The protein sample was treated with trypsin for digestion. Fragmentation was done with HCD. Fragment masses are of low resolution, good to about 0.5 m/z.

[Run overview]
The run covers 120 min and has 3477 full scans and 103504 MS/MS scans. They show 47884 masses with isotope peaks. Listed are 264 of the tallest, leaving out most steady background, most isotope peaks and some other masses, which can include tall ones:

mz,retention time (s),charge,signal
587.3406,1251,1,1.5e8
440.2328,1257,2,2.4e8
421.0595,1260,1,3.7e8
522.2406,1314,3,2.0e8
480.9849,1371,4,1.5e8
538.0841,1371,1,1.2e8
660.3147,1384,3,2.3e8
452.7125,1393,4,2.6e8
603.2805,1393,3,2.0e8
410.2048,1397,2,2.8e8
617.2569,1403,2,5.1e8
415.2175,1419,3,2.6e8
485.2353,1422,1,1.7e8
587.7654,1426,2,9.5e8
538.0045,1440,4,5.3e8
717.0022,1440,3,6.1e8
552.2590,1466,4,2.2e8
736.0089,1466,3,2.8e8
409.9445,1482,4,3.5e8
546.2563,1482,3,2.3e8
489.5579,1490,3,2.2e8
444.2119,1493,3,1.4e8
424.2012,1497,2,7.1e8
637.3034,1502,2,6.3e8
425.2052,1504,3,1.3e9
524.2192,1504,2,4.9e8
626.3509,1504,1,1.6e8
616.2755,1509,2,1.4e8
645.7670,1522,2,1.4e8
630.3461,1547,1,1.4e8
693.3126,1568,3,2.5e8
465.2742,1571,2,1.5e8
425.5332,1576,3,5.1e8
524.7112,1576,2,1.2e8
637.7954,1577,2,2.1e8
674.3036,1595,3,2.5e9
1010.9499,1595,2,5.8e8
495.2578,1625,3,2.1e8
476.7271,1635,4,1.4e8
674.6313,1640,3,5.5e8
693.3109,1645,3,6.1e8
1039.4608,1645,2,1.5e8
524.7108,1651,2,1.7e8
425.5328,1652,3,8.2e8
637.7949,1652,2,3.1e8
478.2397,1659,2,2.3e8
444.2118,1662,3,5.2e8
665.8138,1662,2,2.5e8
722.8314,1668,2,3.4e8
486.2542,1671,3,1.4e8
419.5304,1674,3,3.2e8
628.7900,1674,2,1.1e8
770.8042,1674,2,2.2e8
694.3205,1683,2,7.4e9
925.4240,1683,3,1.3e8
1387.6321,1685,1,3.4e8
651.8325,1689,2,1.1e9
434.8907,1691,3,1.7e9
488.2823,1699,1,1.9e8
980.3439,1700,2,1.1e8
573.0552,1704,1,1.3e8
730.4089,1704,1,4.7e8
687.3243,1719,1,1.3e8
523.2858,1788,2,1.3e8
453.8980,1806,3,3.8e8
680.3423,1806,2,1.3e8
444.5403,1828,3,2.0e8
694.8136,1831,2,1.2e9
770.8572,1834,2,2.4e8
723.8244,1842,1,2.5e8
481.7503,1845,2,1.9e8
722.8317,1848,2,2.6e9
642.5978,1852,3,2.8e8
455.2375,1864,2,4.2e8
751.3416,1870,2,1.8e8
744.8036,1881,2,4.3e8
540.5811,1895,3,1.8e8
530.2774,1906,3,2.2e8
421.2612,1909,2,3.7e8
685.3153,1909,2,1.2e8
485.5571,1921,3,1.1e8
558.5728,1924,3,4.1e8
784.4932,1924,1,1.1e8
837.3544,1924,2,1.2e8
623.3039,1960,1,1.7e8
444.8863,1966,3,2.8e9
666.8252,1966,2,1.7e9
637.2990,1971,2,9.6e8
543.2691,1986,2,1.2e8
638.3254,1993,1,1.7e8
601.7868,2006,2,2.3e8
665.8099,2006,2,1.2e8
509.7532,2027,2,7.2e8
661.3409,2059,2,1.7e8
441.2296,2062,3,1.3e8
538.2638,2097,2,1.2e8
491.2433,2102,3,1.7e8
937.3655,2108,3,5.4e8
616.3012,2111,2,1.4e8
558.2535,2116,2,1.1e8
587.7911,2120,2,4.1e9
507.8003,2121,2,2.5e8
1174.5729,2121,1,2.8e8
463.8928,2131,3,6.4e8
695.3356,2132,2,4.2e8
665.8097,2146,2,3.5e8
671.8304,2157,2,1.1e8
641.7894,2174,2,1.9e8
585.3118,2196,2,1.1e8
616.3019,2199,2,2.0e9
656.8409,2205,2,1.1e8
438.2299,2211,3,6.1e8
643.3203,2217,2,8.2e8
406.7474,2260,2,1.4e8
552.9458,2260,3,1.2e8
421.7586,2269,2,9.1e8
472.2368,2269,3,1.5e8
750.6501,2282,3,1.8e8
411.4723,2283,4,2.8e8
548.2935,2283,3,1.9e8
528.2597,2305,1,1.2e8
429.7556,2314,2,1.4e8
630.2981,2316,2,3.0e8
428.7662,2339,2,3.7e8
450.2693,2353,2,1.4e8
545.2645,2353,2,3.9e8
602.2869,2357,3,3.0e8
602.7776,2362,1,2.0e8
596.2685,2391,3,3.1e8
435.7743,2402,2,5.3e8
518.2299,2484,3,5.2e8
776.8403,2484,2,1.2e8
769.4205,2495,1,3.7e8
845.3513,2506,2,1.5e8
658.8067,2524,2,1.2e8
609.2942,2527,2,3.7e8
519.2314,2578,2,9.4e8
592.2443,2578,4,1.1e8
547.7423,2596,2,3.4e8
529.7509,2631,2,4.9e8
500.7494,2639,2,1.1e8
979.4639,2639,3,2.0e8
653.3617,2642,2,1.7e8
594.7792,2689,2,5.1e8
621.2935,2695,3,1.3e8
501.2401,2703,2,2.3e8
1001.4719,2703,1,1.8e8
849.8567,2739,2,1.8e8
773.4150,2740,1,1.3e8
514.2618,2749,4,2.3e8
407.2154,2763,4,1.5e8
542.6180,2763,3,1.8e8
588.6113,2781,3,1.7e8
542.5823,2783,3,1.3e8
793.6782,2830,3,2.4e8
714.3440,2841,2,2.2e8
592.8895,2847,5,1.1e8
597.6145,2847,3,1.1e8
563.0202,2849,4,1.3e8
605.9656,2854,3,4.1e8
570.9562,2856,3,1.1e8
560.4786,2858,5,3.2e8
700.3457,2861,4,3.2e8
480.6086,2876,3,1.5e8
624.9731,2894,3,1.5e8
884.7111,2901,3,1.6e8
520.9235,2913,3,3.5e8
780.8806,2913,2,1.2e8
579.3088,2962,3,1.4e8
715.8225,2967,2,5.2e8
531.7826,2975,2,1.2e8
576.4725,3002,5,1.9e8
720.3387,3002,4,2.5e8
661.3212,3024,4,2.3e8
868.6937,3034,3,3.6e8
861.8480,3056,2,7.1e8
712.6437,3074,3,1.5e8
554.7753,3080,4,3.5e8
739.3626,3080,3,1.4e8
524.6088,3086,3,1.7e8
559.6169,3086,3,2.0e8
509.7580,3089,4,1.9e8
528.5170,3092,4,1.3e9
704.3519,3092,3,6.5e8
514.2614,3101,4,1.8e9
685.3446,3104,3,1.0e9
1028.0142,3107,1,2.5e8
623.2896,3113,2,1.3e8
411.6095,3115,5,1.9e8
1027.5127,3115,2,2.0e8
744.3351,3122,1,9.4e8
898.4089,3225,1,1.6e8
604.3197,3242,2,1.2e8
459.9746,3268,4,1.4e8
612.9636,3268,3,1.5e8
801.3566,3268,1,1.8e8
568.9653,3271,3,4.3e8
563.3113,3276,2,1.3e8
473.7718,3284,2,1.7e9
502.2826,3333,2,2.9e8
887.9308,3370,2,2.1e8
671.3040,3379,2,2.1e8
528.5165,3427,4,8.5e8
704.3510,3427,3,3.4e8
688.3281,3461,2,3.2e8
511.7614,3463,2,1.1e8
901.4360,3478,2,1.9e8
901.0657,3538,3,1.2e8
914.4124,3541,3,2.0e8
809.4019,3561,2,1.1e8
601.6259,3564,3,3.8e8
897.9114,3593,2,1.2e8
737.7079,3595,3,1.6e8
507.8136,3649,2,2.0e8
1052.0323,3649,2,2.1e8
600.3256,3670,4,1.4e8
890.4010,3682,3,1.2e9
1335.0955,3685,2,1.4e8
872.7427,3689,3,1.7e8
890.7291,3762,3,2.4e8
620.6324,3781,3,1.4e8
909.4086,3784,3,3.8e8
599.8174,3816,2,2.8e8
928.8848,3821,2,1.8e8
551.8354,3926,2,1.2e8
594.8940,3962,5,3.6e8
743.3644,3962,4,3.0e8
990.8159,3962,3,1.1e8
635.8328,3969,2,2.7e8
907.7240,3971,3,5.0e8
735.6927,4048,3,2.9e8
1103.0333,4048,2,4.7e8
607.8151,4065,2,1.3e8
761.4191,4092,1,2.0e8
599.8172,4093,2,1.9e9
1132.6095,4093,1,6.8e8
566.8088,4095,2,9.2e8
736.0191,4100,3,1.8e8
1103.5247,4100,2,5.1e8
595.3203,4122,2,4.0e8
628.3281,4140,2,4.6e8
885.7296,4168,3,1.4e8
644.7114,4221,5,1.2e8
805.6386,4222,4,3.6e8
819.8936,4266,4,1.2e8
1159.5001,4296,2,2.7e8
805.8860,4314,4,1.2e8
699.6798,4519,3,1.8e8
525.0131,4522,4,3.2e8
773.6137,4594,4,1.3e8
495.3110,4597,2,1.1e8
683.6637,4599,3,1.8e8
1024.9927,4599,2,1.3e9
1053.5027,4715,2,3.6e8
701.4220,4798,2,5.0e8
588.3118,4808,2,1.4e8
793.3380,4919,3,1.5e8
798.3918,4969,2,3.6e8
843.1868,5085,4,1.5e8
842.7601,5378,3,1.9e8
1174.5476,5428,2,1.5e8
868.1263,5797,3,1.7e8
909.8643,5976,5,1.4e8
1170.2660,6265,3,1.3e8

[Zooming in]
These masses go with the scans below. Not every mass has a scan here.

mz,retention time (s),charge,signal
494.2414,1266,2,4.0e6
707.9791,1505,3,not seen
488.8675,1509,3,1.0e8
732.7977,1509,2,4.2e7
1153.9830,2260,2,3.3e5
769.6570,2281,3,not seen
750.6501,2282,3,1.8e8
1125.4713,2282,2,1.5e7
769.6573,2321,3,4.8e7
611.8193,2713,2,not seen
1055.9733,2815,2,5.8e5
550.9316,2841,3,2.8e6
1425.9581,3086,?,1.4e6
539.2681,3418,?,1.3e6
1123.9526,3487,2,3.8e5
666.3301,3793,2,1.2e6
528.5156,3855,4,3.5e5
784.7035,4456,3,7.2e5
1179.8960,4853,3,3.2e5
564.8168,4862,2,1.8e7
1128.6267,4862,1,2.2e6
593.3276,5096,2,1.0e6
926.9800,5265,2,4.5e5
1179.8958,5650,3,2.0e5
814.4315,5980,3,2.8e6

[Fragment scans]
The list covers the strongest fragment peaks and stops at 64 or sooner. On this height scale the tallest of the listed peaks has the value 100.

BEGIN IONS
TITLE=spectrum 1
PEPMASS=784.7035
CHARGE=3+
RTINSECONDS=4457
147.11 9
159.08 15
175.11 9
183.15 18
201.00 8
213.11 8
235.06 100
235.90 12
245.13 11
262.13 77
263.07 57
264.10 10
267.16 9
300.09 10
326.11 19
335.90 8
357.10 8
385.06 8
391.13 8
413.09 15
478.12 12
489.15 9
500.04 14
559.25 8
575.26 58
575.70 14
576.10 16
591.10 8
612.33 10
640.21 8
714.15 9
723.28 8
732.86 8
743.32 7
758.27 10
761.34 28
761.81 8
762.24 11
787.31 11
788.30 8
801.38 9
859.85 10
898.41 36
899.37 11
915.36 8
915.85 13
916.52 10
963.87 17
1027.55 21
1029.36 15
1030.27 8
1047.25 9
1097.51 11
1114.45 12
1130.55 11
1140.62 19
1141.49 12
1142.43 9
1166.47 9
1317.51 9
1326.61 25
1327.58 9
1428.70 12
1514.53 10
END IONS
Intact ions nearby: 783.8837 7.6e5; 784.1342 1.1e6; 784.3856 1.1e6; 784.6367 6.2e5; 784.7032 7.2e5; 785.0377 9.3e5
Putative IDs:
1. YVYPLDSSTWIEHWPTDSR, 99%
Peak assignments: [(175.11, "y1"), (262.13, "y2"), (478.12, "y4"), (575.26, "y5"), (761.34, "y6"), (898.41, "y7"), (1027.55, "y8"), (1140.62, "y9"), (1326.61, "y10"), (758.27, "y12^2"), (801.38, "y13^2"), (915.85, "y15^2"), (963.87, "y16^2"), (743.32, "y6-18"), (787.31, "b13-18^2"), (235.06, "a2"), (245.13, "b2-18 or y2-17"), (159.08, "immonium W"), (899.37, "y7 M+1"), (1141.49, "y9 M+1"), (1327.58, "y10 M+1")]

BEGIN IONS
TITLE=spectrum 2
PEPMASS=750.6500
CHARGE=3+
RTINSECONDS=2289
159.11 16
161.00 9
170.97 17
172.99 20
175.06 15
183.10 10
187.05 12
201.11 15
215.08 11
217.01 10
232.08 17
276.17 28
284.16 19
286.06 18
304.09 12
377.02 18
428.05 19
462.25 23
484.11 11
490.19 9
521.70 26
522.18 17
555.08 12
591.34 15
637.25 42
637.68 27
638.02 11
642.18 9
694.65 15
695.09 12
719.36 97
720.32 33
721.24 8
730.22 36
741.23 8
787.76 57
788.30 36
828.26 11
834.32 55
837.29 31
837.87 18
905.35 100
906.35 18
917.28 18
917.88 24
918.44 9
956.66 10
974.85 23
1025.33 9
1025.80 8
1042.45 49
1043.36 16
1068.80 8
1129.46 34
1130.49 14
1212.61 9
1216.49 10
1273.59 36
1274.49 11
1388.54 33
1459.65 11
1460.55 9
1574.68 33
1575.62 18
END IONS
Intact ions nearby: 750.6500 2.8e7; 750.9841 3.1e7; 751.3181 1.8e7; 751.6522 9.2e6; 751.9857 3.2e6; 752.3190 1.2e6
Putative IDs:
1. LSTDC[Carbamidomethyl]VDADGSSHADGAEWTR, 99%
Peak assignments: [(175.06, "y1"), (276.17, "y2"), (462.25, "y3"), (591.34, "y4"), (719.36, "y6"), (834.32, "y7"), (905.35, "y8"), (1042.45, "y9"), (521.70, "y9^2"), (1129.46, "y10"), (1216.49, "y11"), (1273.59, "y12"), (637.25, "y12^2"), (1388.54, "y13"), (694.65, "y13^2"), (1459.65, "y14"), (730.22, "y14^2"), (1574.68, "y15"), (787.76, "y15^2"), (837.29, "y16^2"), (917.28, "y17^2"), (974.85, "y18^2"), (1025.33, "y19^2"), (1068.80, "y20^2"), (201.11, "b2"), (183.10, "b2-18"), (284.16, "b3-18"), (159.11, "immonium W"), (720.32, "y6 M+1"), (906.35, "y8 M+1"), (1043.36, "y9 M+1"), (1130.49, "y10 M+1"), (1274.49, "y12 M+1"), (1460.55, "y14 M+1"), (1575.62, "y15 M+1")]

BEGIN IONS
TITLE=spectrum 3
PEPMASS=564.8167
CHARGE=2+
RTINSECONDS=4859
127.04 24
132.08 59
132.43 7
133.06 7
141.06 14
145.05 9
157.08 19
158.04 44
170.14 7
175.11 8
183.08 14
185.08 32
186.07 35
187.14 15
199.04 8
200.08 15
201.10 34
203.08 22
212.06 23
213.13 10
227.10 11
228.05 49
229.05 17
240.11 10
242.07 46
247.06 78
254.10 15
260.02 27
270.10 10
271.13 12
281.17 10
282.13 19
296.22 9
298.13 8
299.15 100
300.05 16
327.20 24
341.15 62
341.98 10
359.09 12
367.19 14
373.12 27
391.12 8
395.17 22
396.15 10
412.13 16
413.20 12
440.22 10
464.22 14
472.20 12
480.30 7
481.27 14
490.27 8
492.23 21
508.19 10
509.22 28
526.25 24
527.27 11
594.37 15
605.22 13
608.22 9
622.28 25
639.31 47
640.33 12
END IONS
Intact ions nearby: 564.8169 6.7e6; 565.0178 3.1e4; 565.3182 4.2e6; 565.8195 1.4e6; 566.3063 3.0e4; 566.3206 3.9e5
Putative IDs:
1. NALLNLVGSDL, 99%
Peak assignments: [(132.08, "y1"), (247.06, "y2"), (391.12, "y4"), (490.27, "y5"), (186.07, "b2"), (299.15, "b3"), (412.13, "b4"), (526.25, "b5"), (639.31, "b6"), (373.12, "y4-18"), (472.20, "y5-18"), (281.17, "b3-18"), (282.13, "b3-17"), (395.17, "b4-17"), (509.22, "b5-17"), (622.28, "b6-17"), (158.04, "a2"), (271.13, "a3"), (527.27, "b5 M+1"), (640.33, "b6 M+1")]

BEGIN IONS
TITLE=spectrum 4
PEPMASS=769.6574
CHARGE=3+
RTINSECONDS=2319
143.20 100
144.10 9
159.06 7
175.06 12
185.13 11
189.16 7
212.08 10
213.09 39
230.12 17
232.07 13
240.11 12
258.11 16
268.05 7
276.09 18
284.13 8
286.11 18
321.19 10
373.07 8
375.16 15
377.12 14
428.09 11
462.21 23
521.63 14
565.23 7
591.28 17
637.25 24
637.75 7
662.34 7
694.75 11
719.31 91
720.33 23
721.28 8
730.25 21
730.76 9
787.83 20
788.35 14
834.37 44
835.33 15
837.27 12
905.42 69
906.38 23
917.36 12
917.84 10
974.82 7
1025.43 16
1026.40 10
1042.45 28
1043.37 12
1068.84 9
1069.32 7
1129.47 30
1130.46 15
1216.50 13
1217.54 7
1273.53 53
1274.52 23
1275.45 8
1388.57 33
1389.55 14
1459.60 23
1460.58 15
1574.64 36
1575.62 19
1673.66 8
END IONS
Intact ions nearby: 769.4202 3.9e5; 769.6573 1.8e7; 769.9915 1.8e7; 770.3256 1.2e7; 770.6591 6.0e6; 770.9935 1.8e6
Relative to scan 2, this peptide measures about 57.02 Da heavier. Shared peaks include that scan's y14, y14^2, y15, y15^2, y16^2, y17^2, y18^2 and y20^2. Moved by the same mass: that scan's b2 to 258.11.
Putative IDs:
1. [Carbamidomethyl]-LSTDC[Carbamidomethyl]VDADGSSHADGAEWTR, 65%
Peak assignments: [(175.06, "y1"), (276.09, "y2"), (462.21, "y3"), (232.07, "y3^2"), (591.28, "y4"), (662.34, "y5"), (719.31, "y6"), (834.37, "y7"), (905.42, "y8"), (1042.45, "y9"), (521.63, "y9^2"), (1129.47, "y10"), (565.23, "y10^2"), (377.12, "y10^3"), (1216.50, "y11"), (1273.53, "y12"), (637.25, "y12^2"), (1388.57, "y13"), (694.75, "y13^2"), (1459.60, "y14"), (730.25, "y14^2"), (1574.64, "y15"), (787.83, "y15^2"), (1673.66, "y16"), (837.27, "y16^2"), (917.36, "y17^2"), (974.82, "y18^2"), (1068.84, "y20^2"), (258.11, "b2"), (240.11, "b2-18"), (143.20, "a1"), (230.12, "a2"), (1025.43, "y19^2 or y9-17"), (159.06, "immonium W"), (720.33, "y6 M+1"), (835.33, "y7 M+1"), (906.38, "y8 M+1"), (1043.37, "y9 M+1"), (1130.46, "y10 M+1"), (1217.54, "y11 M+1"), (1274.52, "y12 M+1"), (1389.55, "y13 M+1"), (1460.58, "y14 M+1"), (1575.62, "y15 M+1")]

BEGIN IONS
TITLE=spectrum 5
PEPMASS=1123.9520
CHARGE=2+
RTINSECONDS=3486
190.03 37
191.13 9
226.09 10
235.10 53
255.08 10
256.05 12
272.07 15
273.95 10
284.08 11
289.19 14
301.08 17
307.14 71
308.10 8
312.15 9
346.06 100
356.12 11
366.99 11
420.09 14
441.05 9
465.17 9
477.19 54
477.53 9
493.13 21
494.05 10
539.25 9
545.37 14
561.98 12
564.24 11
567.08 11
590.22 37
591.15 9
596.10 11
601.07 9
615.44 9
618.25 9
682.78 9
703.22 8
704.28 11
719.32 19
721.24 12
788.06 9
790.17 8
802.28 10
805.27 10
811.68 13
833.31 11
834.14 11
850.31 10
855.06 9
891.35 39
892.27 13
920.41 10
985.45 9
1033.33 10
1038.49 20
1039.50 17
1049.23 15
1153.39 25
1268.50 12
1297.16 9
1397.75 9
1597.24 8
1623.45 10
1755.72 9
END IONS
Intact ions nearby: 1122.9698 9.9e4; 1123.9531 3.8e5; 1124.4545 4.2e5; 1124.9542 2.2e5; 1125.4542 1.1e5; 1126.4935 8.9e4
Putative IDs:
1. [Carbamidomethyl]-C[Carbamidomethyl]QFNNEEDDFGDEIGIC[Carbamidomethyl]K, 70%
Peak assignments: [(307.14, "y2"), (420.09, "y3"), (477.19, "y4"), (590.22, "y5"), (719.32, "y6"), (891.35, "y8"), (1038.49, "y9"), (1153.39, "y10"), (1268.50, "y11"), (346.06, "b2"), (493.13, "b3"), (721.24, "b5"), (850.31, "b6"), (703.22, "b5-18"), (704.28, "b5-17"), (833.31, "b6-17"), (190.03, "a1"), (465.17, "a3"), (591.15, "y5 M+1"), (892.27, "y8 M+1")]

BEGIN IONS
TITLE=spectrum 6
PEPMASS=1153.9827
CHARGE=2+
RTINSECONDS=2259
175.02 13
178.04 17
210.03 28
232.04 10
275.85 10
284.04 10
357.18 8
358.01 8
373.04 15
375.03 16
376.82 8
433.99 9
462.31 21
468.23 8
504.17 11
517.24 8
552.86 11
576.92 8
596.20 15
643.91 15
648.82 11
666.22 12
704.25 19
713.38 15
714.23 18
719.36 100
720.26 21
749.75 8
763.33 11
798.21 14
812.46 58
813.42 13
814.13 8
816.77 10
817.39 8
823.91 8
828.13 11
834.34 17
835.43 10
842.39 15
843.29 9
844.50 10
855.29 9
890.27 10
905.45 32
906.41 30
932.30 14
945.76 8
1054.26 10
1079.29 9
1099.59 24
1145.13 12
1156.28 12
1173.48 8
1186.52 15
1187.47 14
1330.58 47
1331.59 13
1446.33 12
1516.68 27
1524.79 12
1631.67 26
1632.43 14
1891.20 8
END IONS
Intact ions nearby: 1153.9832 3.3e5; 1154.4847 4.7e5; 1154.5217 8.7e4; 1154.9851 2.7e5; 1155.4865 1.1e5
Relative to scan 2, this peptide measures about 57.02 Da heavier. Recurring here: scan 2's y1, y3, y6, y7 and y8. Moved by the same mass: that scan's y9 to 1099.59, y10 to 1186.52, y12 to 1330.58, y14 to 1516.68, y15 to 1631.67.
Putative IDs:
1. LSTDC[Carbamidomethyl]VDADGSSH[Carbamidomethyl]ADGAEWTR, 90%
Peak assignments: [(175.02, "y1"), (462.31, "y3"), (719.36, "y6"), (834.34, "y7"), (905.45, "y8"), (1099.59, "y9"), (1186.52, "y10"), (1330.58, "y12"), (1516.68, "y14"), (1631.67, "y15"), (945.76, "y17^2"), (1054.26, "y19^2"), (817.39, "y7-17"), (749.75, "y14-18^2"), (284.04, "b3-18"), (844.50, "b8-18"), (763.33, "a7"), (1145.13, "precursor-18^2"), (720.26, "y6 M+1"), (835.43, "y7 M+1"), (1187.47, "y10 M+1"), (1331.59, "y12 M+1")]

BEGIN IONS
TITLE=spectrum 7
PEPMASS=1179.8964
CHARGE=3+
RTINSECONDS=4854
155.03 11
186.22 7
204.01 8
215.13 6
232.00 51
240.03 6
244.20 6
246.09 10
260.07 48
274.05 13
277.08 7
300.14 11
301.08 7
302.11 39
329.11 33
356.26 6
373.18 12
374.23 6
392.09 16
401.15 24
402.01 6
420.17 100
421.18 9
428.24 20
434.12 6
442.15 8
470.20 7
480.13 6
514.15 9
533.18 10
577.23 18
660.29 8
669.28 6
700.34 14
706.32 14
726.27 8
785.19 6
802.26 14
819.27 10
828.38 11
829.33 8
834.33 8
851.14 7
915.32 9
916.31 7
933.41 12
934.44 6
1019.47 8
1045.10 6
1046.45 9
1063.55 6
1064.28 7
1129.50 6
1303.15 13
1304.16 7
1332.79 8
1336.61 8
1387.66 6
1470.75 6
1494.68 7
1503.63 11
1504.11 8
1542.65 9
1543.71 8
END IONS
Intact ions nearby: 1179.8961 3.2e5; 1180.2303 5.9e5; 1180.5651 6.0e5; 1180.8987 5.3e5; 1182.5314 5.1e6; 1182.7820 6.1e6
Putative IDs:
1. C[Carbamidomethyl]VC[Carbamidomethyl]LPGFVPSDKPNYC[Carbamidomethyl]TPLNTALNLEKDSDL, 90%
Peak assignments: [(577.23, "y5"), (706.32, "y6"), (819.27, "y7"), (1046.45, "y9"), (1542.65, "y14"), (1503.63, "y27^2"), (260.07, "b2"), (420.17, "b3"), (533.18, "b4"), (834.33, "b7"), (669.28, "b6-18"), (232.00, "a2"), (392.09, "a3"), (802.26, "y7-17 or y21-17^3"), (915.32, "b8-18 or y8-18"), (933.41, "y8 or b8"), (1303.15, "y23^2 or b23^2"), (421.18, "b3 M+1")]

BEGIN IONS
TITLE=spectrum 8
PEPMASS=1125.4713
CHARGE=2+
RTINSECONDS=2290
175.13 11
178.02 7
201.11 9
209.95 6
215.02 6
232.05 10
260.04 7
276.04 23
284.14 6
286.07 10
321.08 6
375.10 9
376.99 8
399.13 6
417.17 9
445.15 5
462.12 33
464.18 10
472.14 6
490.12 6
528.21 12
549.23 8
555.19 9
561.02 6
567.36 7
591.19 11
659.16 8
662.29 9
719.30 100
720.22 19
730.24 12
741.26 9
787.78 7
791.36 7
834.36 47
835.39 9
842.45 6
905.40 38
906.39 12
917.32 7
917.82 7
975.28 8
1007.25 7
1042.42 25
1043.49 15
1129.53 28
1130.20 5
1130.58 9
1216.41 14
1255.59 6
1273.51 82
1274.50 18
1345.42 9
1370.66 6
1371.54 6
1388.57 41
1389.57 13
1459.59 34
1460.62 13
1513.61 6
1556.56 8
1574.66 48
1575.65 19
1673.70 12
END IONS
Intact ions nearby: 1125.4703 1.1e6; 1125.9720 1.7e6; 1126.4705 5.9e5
The same neutral mass as scan 2, in a different charge state and at about the same time. Recurring here: that scan's y12, y13, y14, y14^2, y15, y15^2, y17^2 and y18^2.
Putative IDs:
1. LSTDC[Carbamidomethyl]VDADGSSHADGAEWTR, 99%
Peak assignments: [(175.13, "y1"), (276.04, "y2"), (462.12, "y3"), (591.19, "y4"), (662.29, "y5"), (719.30, "y6"), (834.36, "y7"), (905.40, "y8"), (1042.42, "y9"), (1129.53, "y10"), (1216.41, "y11"), (1273.51, "y12"), (1388.57, "y13"), (1459.59, "y14"), (730.24, "y14^2"), (1574.66, "y15"), (787.78, "y15^2"), (1673.70, "y16"), (917.32, "y17^2"), (975.28, "y18^2"), (201.11, "b2"), (417.17, "b4"), (791.36, "b7"), (1345.42, "b13"), (445.15, "y3-17"), (1255.59, "y12-18"), (1370.66, "y13-18"), (1371.54, "y13-17"), (1556.56, "y15-18"), (284.14, "b3-18"), (399.13, "b4-18"), (1513.61, "b15-18"), (549.23, "a5"), (720.22, "y6 M+1"), (835.39, "y7 M+1"), (906.39, "y8 M+1"), (1043.49, "y9 M+1"), (1274.50, "y12 M+1"), (1389.57, "y13 M+1"), (1460.62, "y14 M+1"), (1575.65, "y15 M+1")]

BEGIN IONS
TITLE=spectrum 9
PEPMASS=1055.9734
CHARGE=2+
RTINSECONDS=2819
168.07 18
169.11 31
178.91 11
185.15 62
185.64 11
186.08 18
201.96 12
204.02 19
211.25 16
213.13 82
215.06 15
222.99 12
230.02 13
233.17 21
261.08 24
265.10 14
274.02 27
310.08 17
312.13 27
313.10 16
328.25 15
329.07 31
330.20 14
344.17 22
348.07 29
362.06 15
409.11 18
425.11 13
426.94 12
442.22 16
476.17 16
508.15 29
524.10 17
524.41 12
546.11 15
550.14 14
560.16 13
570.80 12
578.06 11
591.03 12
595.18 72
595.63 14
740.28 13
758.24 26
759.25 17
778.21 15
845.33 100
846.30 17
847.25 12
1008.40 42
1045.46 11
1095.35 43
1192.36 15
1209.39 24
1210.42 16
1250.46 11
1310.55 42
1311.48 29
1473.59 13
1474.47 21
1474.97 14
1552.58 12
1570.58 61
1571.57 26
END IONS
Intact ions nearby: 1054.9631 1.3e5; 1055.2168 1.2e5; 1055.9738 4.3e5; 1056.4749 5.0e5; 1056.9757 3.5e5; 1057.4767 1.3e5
Putative IDs:
1. VLVDNPYTNSYSYSC[Carbamidomethyl]SNK, 99%
Peak assignments: [(261.08, "y2"), (348.07, "y3"), (508.15, "y4"), (595.18, "y5"), (758.24, "y6"), (845.33, "y7"), (1008.40, "y8"), (1095.35, "y9"), (1209.39, "y10"), (1310.55, "y11"), (1473.59, "y12"), (1570.58, "y13"), (213.13, "b2"), (312.13, "b3"), (740.28, "y6-18"), (1192.36, "y10-17"), (1552.58, "y13-18"), (409.11, "b4-18"), (185.15, "a2"), (759.25, "y6 M+1"), (846.30, "y7 M+1"), (1210.42, "y10 M+1"), (1311.48, "y11 M+1"), (1571.57, "y13 M+1")]

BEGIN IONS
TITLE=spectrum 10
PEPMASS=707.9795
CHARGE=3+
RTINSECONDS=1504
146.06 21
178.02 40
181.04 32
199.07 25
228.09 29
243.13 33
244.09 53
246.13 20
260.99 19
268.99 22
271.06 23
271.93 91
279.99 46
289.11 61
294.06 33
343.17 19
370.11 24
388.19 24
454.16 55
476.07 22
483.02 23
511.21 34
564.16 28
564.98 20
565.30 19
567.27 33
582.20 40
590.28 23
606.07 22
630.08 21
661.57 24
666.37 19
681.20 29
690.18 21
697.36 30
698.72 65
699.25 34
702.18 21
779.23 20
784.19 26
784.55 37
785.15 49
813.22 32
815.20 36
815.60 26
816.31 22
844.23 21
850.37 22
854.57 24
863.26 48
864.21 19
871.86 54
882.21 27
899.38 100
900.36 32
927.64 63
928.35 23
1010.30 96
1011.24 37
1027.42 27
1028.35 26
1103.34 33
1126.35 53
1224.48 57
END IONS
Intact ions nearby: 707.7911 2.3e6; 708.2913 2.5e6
Putative IDs:
1. RPGAEPGNEGSTAHSYNQYS, 70%
Peak assignments: [(268.99, "y2"), (779.23, "b8"), (1224.48, "b13"), (681.20, "b14^2"), (863.26, "b17^2"), (927.64, "b18^2"), (590.28, "b6-18"), (854.57, "b17-18^2"), (511.21, "y4 or b5"), (702.18, "precursor-18^3")]

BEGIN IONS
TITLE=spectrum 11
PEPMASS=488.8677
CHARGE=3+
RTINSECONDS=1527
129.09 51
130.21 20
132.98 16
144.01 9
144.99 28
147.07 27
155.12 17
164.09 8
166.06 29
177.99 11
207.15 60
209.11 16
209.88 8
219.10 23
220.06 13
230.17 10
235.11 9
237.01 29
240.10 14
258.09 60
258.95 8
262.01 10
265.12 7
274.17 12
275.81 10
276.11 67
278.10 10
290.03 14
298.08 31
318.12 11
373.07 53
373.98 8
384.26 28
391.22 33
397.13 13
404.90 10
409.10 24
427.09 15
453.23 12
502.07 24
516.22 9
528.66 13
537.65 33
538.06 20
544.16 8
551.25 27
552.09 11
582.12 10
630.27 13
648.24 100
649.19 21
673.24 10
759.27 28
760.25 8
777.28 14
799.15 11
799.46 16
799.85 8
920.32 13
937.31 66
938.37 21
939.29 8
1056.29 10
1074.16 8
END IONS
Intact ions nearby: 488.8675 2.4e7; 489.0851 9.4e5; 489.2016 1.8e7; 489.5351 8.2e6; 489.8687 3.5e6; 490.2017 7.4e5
Putative IDs:
1. GSFVHC[Carbamidomethyl]EPC[Carbamidomethyl]DEK, 99%
Peak assignments: [(147.07, "y1"), (276.11, "y2"), (551.25, "y4"), (648.24, "y5"), (777.28, "y6"), (937.31, "y7"), (144.99, "b2"), (265.12, "b5^2"), (409.10, "b7^2"), (129.09, "y1-18"), (258.09, "y2-18"), (630.27, "y5-18"), (759.27, "y6-18"), (920.32, "y7-17"), (274.17, "b3-18"), (373.07, "b4-18 or y3-18"), (391.22, "b4 or y3"), (528.66, "b9-18^2 or y8-18^2"), (537.65, "y8^2 or b9^2"), (552.09, "y4 M+1"), (649.19, "y5 M+1"), (760.25, "y6-18 M+1"), (938.37, "y7 M+1")]

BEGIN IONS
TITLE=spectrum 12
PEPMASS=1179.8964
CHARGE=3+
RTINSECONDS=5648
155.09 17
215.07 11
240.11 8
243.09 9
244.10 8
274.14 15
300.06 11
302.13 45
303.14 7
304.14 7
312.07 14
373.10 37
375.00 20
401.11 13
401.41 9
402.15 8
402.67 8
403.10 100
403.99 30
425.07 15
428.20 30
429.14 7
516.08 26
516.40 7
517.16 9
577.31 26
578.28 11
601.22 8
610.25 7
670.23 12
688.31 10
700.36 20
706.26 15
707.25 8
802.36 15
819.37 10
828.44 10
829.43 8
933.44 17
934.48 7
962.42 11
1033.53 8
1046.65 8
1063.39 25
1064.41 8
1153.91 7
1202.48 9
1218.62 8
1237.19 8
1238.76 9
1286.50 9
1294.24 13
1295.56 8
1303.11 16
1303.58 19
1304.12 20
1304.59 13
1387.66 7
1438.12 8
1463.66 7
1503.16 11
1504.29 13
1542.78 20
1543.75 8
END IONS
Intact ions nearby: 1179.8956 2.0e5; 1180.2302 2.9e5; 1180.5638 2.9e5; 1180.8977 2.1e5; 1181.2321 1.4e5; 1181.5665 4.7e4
Same precursor as scan 7, but 13 min later. Shared peaks include that scan's y5, y6, y7, y9, y14 and y27^2.
Putative IDs:
1. C[Carbamidomethyl]VC[Carbamidomethyl]LPGFVPSDKPNYC[Carbamidomethyl]TPLNTALNLEKDSDL, 90%
Peak assignments: [(577.31, "y5"), (706.26, "y6"), (819.37, "y7"), (1046.65, "y9"), (1218.62, "y11"), (1542.78, "y14"), (1153.91, "y20^2"), (1503.16, "y27^2"), (688.31, "y6-18"), (802.36, "y7-17"), (403.10, "b3-17"), (933.44, "y8 or b8"), (1294.24, "b23-18^2 or y23-18^2"), (1303.11, "b23^2 or y23^2"), (403.99, "b3-17 M+1"), (578.28, "y5 M+1"), (707.25, "y6 M+1")]

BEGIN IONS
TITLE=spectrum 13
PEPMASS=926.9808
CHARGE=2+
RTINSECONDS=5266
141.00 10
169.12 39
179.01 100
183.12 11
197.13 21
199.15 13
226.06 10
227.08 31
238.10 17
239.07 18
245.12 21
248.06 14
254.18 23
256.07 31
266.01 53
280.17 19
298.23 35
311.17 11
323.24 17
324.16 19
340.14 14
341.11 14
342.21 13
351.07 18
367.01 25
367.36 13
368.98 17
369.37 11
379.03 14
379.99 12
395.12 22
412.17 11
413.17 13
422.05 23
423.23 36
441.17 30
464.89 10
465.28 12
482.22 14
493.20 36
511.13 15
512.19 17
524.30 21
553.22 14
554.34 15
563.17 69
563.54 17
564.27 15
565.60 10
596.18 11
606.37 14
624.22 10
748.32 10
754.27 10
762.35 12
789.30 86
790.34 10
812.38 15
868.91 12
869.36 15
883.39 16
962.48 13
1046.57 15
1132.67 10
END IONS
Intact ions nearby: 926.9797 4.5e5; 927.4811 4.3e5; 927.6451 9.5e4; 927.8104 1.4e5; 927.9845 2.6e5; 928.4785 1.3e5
Putative IDs:
1. AAPASILPFPVPEPVTSC[Carbamidomethyl], 99%
Peak assignments: [(179.01, "y1"), (266.01, "y2"), (367.01, "y3"), (563.17, "y5"), (789.30, "y7"), (311.17, "b4"), (511.13, "b6"), (624.22, "b7"), (248.06, "y2-18"), (493.20, "b6-18"), (606.37, "b7-18"), (1046.57, "b11-18"), (790.34, "y7 M+1")]

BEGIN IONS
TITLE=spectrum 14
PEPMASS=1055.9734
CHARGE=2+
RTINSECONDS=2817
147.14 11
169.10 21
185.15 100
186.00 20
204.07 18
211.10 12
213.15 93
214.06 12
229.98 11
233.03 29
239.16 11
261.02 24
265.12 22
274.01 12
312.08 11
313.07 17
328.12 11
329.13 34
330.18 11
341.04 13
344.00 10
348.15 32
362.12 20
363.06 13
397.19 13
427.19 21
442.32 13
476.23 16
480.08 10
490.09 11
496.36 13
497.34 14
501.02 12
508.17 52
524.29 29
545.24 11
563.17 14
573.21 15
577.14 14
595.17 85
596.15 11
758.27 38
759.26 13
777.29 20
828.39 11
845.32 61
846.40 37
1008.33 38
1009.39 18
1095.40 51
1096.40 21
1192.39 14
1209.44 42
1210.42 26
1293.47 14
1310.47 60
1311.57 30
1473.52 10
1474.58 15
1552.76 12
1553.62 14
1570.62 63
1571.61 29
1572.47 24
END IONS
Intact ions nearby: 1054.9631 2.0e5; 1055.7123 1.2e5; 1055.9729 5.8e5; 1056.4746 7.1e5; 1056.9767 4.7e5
The same precursor as scan 9 and at about the same time. Recurring here: scan 9's y6, y7, y8, y9, y10, y11, y12 and y13.
Putative IDs:
1. VLVDNPYTNSYSYSC[Carbamidomethyl]SNK, 99%
Peak assignments: [(147.14, "y1"), (261.02, "y2"), (348.15, "y3"), (508.17, "y4"), (595.17, "y5"), (758.27, "y6"), (845.32, "y7"), (1008.33, "y8"), (1095.40, "y9"), (1209.44, "y10"), (1310.47, "y11"), (1473.52, "y12"), (1570.62, "y13"), (213.15, "b2"), (312.08, "b3"), (427.19, "b4"), (490.09, "y4-18"), (577.14, "y5-18"), (1192.39, "y10-17"), (1293.47, "y11-17"), (1553.62, "y13-17"), (524.29, "b5-17"), (185.15, "a2"), (596.15, "y5 M+1"), (759.26, "y6 M+1"), (846.40, "y7 M+1"), (1009.39, "y8 M+1"), (1096.40, "y9 M+1"), (1210.42, "y10 M+1"), (1311.57, "y11 M+1"), (1571.61, "y13 M+1")]

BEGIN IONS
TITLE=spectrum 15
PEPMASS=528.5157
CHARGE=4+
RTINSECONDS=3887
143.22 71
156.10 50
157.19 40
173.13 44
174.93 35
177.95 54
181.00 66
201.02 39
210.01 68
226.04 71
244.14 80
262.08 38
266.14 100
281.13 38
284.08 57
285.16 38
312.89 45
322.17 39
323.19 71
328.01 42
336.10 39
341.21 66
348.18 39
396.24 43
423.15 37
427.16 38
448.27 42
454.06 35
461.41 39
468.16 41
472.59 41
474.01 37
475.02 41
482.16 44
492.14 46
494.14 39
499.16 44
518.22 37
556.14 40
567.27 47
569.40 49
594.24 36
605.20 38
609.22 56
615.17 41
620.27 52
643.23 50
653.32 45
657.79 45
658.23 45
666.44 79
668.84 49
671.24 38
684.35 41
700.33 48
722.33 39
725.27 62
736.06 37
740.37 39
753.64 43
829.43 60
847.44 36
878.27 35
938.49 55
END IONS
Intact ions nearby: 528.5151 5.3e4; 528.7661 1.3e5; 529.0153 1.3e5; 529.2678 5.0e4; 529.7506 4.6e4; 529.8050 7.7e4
Putative IDs:
1. KPVNKTVDDSHDIGSQQDK, 95%
Peak assignments: [(262.08, "y2"), (518.22, "y4"), (605.20, "y5"), (615.17, "y11^2"), (722.33, "y13^2"), (226.04, "b2"), (567.27, "b5"), (499.16, "b9^2"), (668.84, "b12^2"), (725.27, "b13^2")]

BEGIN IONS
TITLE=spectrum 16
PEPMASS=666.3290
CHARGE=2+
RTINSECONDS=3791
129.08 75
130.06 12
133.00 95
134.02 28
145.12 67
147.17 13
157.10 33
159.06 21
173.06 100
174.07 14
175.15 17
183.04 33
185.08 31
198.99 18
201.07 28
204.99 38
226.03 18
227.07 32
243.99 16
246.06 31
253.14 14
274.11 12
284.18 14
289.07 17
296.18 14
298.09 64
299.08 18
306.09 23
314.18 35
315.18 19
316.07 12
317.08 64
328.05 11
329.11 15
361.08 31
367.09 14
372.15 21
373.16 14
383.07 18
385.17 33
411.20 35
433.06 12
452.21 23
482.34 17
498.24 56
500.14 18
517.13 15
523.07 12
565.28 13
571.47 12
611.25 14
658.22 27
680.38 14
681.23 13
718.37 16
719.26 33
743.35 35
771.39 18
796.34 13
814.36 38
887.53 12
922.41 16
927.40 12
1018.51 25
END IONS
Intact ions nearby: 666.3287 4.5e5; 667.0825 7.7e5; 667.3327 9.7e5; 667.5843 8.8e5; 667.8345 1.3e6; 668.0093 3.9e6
Putative IDs:
1. GVC[Carbamidomethyl]ISPEAIVTAD, 99%
Peak assignments: [(134.02, "y1"), (204.99, "y2"), (306.09, "y3"), (718.37, "y7"), (157.10, "b2"), (317.08, "b3"), (517.13, "b5"), (743.35, "b7"), (814.36, "b8"), (927.40, "b9"), (796.34, "b8-18"), (129.08, "a2"), (289.07, "a3")]

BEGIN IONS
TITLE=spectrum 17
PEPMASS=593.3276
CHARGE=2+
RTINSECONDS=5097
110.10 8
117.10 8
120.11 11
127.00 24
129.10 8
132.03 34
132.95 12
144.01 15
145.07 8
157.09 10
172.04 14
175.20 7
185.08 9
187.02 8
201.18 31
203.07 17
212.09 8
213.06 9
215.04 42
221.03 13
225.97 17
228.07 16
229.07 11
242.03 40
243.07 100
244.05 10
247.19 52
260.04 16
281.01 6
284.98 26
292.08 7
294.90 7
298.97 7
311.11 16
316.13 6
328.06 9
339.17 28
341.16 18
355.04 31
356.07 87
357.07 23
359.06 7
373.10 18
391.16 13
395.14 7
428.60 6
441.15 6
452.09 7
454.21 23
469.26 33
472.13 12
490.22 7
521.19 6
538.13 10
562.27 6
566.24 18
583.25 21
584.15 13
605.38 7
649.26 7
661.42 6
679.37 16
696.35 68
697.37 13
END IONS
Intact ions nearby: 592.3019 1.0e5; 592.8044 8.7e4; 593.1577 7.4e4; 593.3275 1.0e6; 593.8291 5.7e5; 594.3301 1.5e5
Relative to scan 3, this peptide measures about 57.02 Da heavier. The peaks in common include that scan's y1, y2, y4 and y5. Shifted by that mass: that scan's b2 to 243.07, b3 to 356.07, b4 to 469.26, b5 to 583.25, b6 to 696.35.
Putative IDs:
1. [Carbamidomethyl]-NALLNLVGSDL, 85%
Peak assignments: [(132.03, "y1"), (247.19, "y2"), (391.16, "y4"), (490.22, "y5"), (172.04, "b1"), (243.07, "b2"), (356.07, "b3"), (469.26, "b4"), (583.25, "b5"), (696.35, "b6"), (316.13, "y3-18"), (373.10, "y4-18"), (225.97, "b2-17"), (339.17, "b3-17"), (452.09, "b4-17"), (566.24, "b5-17"), (679.37, "b6-17"), (144.01, "a1"), (215.04, "a2"), (328.06, "a3"), (441.15, "a4"), (357.07, "b3 M+1"), (697.37, "b6 M+1")]

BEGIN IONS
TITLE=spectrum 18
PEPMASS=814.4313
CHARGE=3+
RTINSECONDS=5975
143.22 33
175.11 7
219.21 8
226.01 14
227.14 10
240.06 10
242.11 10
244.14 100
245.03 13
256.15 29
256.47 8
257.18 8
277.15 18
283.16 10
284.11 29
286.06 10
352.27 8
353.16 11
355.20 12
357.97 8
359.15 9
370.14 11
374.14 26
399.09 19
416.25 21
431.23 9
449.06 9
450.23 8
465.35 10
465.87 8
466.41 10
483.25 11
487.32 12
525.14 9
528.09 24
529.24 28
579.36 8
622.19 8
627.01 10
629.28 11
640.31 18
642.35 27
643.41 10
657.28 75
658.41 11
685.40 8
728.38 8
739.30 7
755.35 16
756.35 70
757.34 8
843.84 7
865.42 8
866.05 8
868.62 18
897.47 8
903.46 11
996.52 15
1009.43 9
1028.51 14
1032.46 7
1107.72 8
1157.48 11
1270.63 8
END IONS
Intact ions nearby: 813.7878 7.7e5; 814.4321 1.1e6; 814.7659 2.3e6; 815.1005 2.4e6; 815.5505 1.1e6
Putative IDs:
1. [Carbamidomethyl]-ILDEEVFEGDIQQLLIIGDPK, 75%
Peak assignments: [(244.14, "y2"), (359.15, "y3"), (416.25, "y4"), (529.24, "y5"), (642.35, "y6"), (755.35, "y7"), (868.62, "y8"), (996.52, "y9"), (284.11, "b2"), (399.09, "b3"), (528.09, "b4"), (657.28, "b5"), (756.35, "b6"), (903.46, "b7"), (1032.46, "b8"), (739.30, "b6-17"), (143.22, "a1"), (256.15, "a2"), (629.28, "a5"), (728.38, "a6"), (643.41, "y6 M+1"), (658.41, "b5 M+1"), (757.34, "b6 M+1")]

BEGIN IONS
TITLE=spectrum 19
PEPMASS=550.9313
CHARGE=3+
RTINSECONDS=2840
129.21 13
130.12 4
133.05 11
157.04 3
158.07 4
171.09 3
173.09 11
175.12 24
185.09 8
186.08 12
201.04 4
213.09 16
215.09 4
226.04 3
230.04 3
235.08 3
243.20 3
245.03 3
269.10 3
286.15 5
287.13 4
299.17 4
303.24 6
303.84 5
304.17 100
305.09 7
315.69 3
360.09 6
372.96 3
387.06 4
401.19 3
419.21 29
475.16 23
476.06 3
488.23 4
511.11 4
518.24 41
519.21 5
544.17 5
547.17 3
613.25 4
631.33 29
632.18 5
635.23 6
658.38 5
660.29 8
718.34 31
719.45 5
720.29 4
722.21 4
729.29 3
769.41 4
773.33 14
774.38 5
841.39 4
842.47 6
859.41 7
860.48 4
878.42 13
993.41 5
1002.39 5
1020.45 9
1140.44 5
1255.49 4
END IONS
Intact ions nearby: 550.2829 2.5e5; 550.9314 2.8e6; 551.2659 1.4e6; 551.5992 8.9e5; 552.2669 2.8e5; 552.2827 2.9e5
Putative IDs:
1. LGKPDFDC[Carbamidomethyl]SLVDER, 99%
Peak assignments: [(175.12, "y1"), (304.17, "y2"), (419.21, "y3"), (518.24, "y4"), (631.33, "y5"), (718.34, "y6"), (878.42, "y7"), (993.41, "y8"), (1140.44, "y9"), (1255.49, "y10"), (769.41, "y13^2"), (171.09, "b2"), (299.17, "b3"), (658.38, "b6"), (773.33, "b7"), (1020.45, "b9"), (158.07, "y1-17"), (286.15, "y2-18"), (401.19, "y3-18"), (613.25, "y5-18"), (1002.39, "b9-18"), (519.21, "y4 M+1"), (632.18, "y5 M+1"), (719.45, "y6 M+1"), (774.38, "b7 M+1")]

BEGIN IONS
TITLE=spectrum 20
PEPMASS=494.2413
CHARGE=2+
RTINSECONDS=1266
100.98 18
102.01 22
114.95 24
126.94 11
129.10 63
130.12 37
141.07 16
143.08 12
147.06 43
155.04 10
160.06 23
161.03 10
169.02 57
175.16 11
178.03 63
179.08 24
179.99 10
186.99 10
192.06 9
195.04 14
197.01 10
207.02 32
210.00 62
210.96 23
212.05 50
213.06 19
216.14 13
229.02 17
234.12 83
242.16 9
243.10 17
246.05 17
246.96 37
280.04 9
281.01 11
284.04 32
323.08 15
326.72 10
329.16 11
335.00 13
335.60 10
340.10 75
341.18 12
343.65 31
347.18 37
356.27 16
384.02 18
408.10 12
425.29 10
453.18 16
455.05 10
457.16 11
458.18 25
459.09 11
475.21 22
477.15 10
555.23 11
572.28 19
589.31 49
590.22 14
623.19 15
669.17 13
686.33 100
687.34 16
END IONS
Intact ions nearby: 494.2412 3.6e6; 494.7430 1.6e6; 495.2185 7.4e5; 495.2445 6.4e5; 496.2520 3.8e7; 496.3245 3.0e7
Putative IDs:
1. EGDPNQLSK, 99%
Peak assignments: [(147.06, "y1"), (234.12, "y2"), (347.18, "y3"), (475.21, "y4"), (589.31, "y5"), (686.33, "y6"), (343.65, "y6^2"), (186.99, "b2"), (129.10, "y1-18"), (216.14, "y2-18"), (329.16, "y3-18"), (458.18, "y4-17"), (572.28, "y5-17"), (169.02, "b2-18"), (284.04, "b3-18"), (623.19, "b6-18"), (102.01, "a1"), (590.22, "y5 M+1"), (687.34, "y6 M+1")]

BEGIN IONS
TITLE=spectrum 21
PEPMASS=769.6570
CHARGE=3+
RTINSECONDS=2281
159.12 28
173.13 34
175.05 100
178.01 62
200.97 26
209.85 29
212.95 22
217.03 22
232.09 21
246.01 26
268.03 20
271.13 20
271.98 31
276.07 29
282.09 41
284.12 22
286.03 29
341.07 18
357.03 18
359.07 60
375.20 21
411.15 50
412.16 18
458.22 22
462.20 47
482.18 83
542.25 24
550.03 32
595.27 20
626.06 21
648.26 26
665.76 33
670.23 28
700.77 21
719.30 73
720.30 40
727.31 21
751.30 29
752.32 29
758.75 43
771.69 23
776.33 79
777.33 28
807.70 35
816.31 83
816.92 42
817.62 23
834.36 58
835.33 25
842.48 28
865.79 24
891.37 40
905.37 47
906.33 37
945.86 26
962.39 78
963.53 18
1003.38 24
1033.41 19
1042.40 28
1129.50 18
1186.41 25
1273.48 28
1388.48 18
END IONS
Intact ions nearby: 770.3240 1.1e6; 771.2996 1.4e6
The same neutral mass as scan 6, at another charge and at about the same time. A modification may sit on another residue here, which would move the fragments between the two sites. Recurring here: that scan's y1, y3, y10 and y17^2.
Putative IDs:
1. LSTDC[Carbamidomethyl]VDADGSSHADGAE[Carbamidomethyl]WTR, 80%
2. LSTDC[Carbamidomethyl]VDADGSSH[Carbamidomethyl]ADGAEWTR, 5%
Too few site-determining ions to place the modification firmly.
Peak assignments under the best match: [(175.05, "y1"), (276.07, "y2"), (462.20, "y3"), (648.26, "y4"), (719.30, "y5"), (776.33, "y6"), (891.37, "y7"), (962.39, "y8"), (1186.41, "y10"), (1273.48, "y11"), (665.76, "y12^2"), (758.75, "y14^2"), (816.31, "y15^2"), (865.79, "y16^2"), (945.86, "y17^2"), (1003.38, "y18^2"), (200.97, "b2"), (284.12, "b3-18"), (173.13, "a2"), (834.36, "a8"), (159.12, "immonium W"), (720.30, "y5 M+1"), (777.33, "y6 M+1"), (963.53, "y8 M+1")]

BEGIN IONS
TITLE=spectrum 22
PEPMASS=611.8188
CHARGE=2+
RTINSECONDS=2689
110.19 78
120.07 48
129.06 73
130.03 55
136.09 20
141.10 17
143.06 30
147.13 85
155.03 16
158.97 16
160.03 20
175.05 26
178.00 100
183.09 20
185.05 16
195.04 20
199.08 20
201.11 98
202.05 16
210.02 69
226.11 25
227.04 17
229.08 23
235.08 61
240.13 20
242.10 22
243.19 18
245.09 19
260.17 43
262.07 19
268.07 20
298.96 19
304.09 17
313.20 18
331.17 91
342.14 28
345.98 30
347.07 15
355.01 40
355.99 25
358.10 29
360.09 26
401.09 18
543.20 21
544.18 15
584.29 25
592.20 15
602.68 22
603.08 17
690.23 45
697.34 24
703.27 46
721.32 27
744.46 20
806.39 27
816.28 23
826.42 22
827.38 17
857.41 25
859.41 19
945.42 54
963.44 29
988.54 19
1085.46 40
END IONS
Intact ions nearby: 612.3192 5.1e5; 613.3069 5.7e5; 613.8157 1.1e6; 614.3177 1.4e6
Putative IDs:
1. HPEDLELELK, 99%
Peak assignments: [(147.13, "y1"), (260.17, "y2"), (744.46, "y6"), (859.41, "y7"), (988.54, "y8"), (1085.46, "y9"), (235.08, "b2"), (592.20, "b5"), (721.32, "b6"), (963.44, "b8"), (129.06, "y1-18"), (242.10, "y2-18"), (703.27, "b6-18"), (816.28, "b7-18"), (945.42, "b8-18"), (806.39, "a7"), (602.68, "precursor-18^2")]

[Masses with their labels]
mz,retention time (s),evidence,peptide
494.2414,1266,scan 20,EGDPNQLSK
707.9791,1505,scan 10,RPGAEPGNEGSTAHSYNQYS (uncertain)
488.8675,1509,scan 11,GSFVHC[Carbamidomethyl]EPC[Carbamidomethyl]DEK
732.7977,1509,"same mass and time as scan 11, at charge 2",GSFVHC[Carbamidomethyl]EPC[Carbamidomethyl]DEK
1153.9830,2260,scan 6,LSTDC[Carbamidomethyl]VDADGSSH[Carbamidomethyl]ADGAEWTR
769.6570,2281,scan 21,LSTDC[Carbamidomethyl]VDADGSSHADGAE[Carbamidomethyl]WTR (site uncertain)
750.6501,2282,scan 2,LSTDC[Carbamidomethyl]VDADGSSHADGAEWTR
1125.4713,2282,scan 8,LSTDC[Carbamidomethyl]VDADGSSHADGAEWTR
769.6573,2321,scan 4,[Carbamidomethyl]-LSTDC[Carbamidomethyl]VDADGSSHADGAEWTR (uncertain)
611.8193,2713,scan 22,HPEDLELELK
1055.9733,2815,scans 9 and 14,VLVDNPYTNSYSYSC[Carbamidomethyl]SNK
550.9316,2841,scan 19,LGKPDFDC[Carbamidomethyl]SLVDER
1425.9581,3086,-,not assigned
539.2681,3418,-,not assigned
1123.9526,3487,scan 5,[Carbamidomethyl]-C[Carbamidomethyl]QFNNEEDDFGDEIGIC[Carbamidomethyl]K (uncertain)
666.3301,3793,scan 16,GVC[Carbamidomethyl]ISPEAIVTAD
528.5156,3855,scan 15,KPVNKTVDDSHDIGSQQDK
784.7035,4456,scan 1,YVYPLDSSTWIEHWPTDSR
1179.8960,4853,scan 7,C[Carbamidomethyl]VC[Carbamidomethyl]LPGFVPSDKPNYC[Carbamidomethyl]TPLNTALNLEKDSDL
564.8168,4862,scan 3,NALLNLVGSDL
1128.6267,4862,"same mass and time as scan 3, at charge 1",NALLNLVGSDL
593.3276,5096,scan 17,[Carbamidomethyl]-NALLNLVGSDL
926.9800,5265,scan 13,AAPASILPFPVPEPVTSC[Carbamidomethyl]
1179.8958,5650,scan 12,C[Carbamidomethyl]VC[Carbamidomethyl]LPGFVPSDKPNYC[Carbamidomethyl]TPLNTALNLEKDSDL
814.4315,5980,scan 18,[Carbamidomethyl]-ILDEEVFEGDIQQLLIIGDPK (uncertain)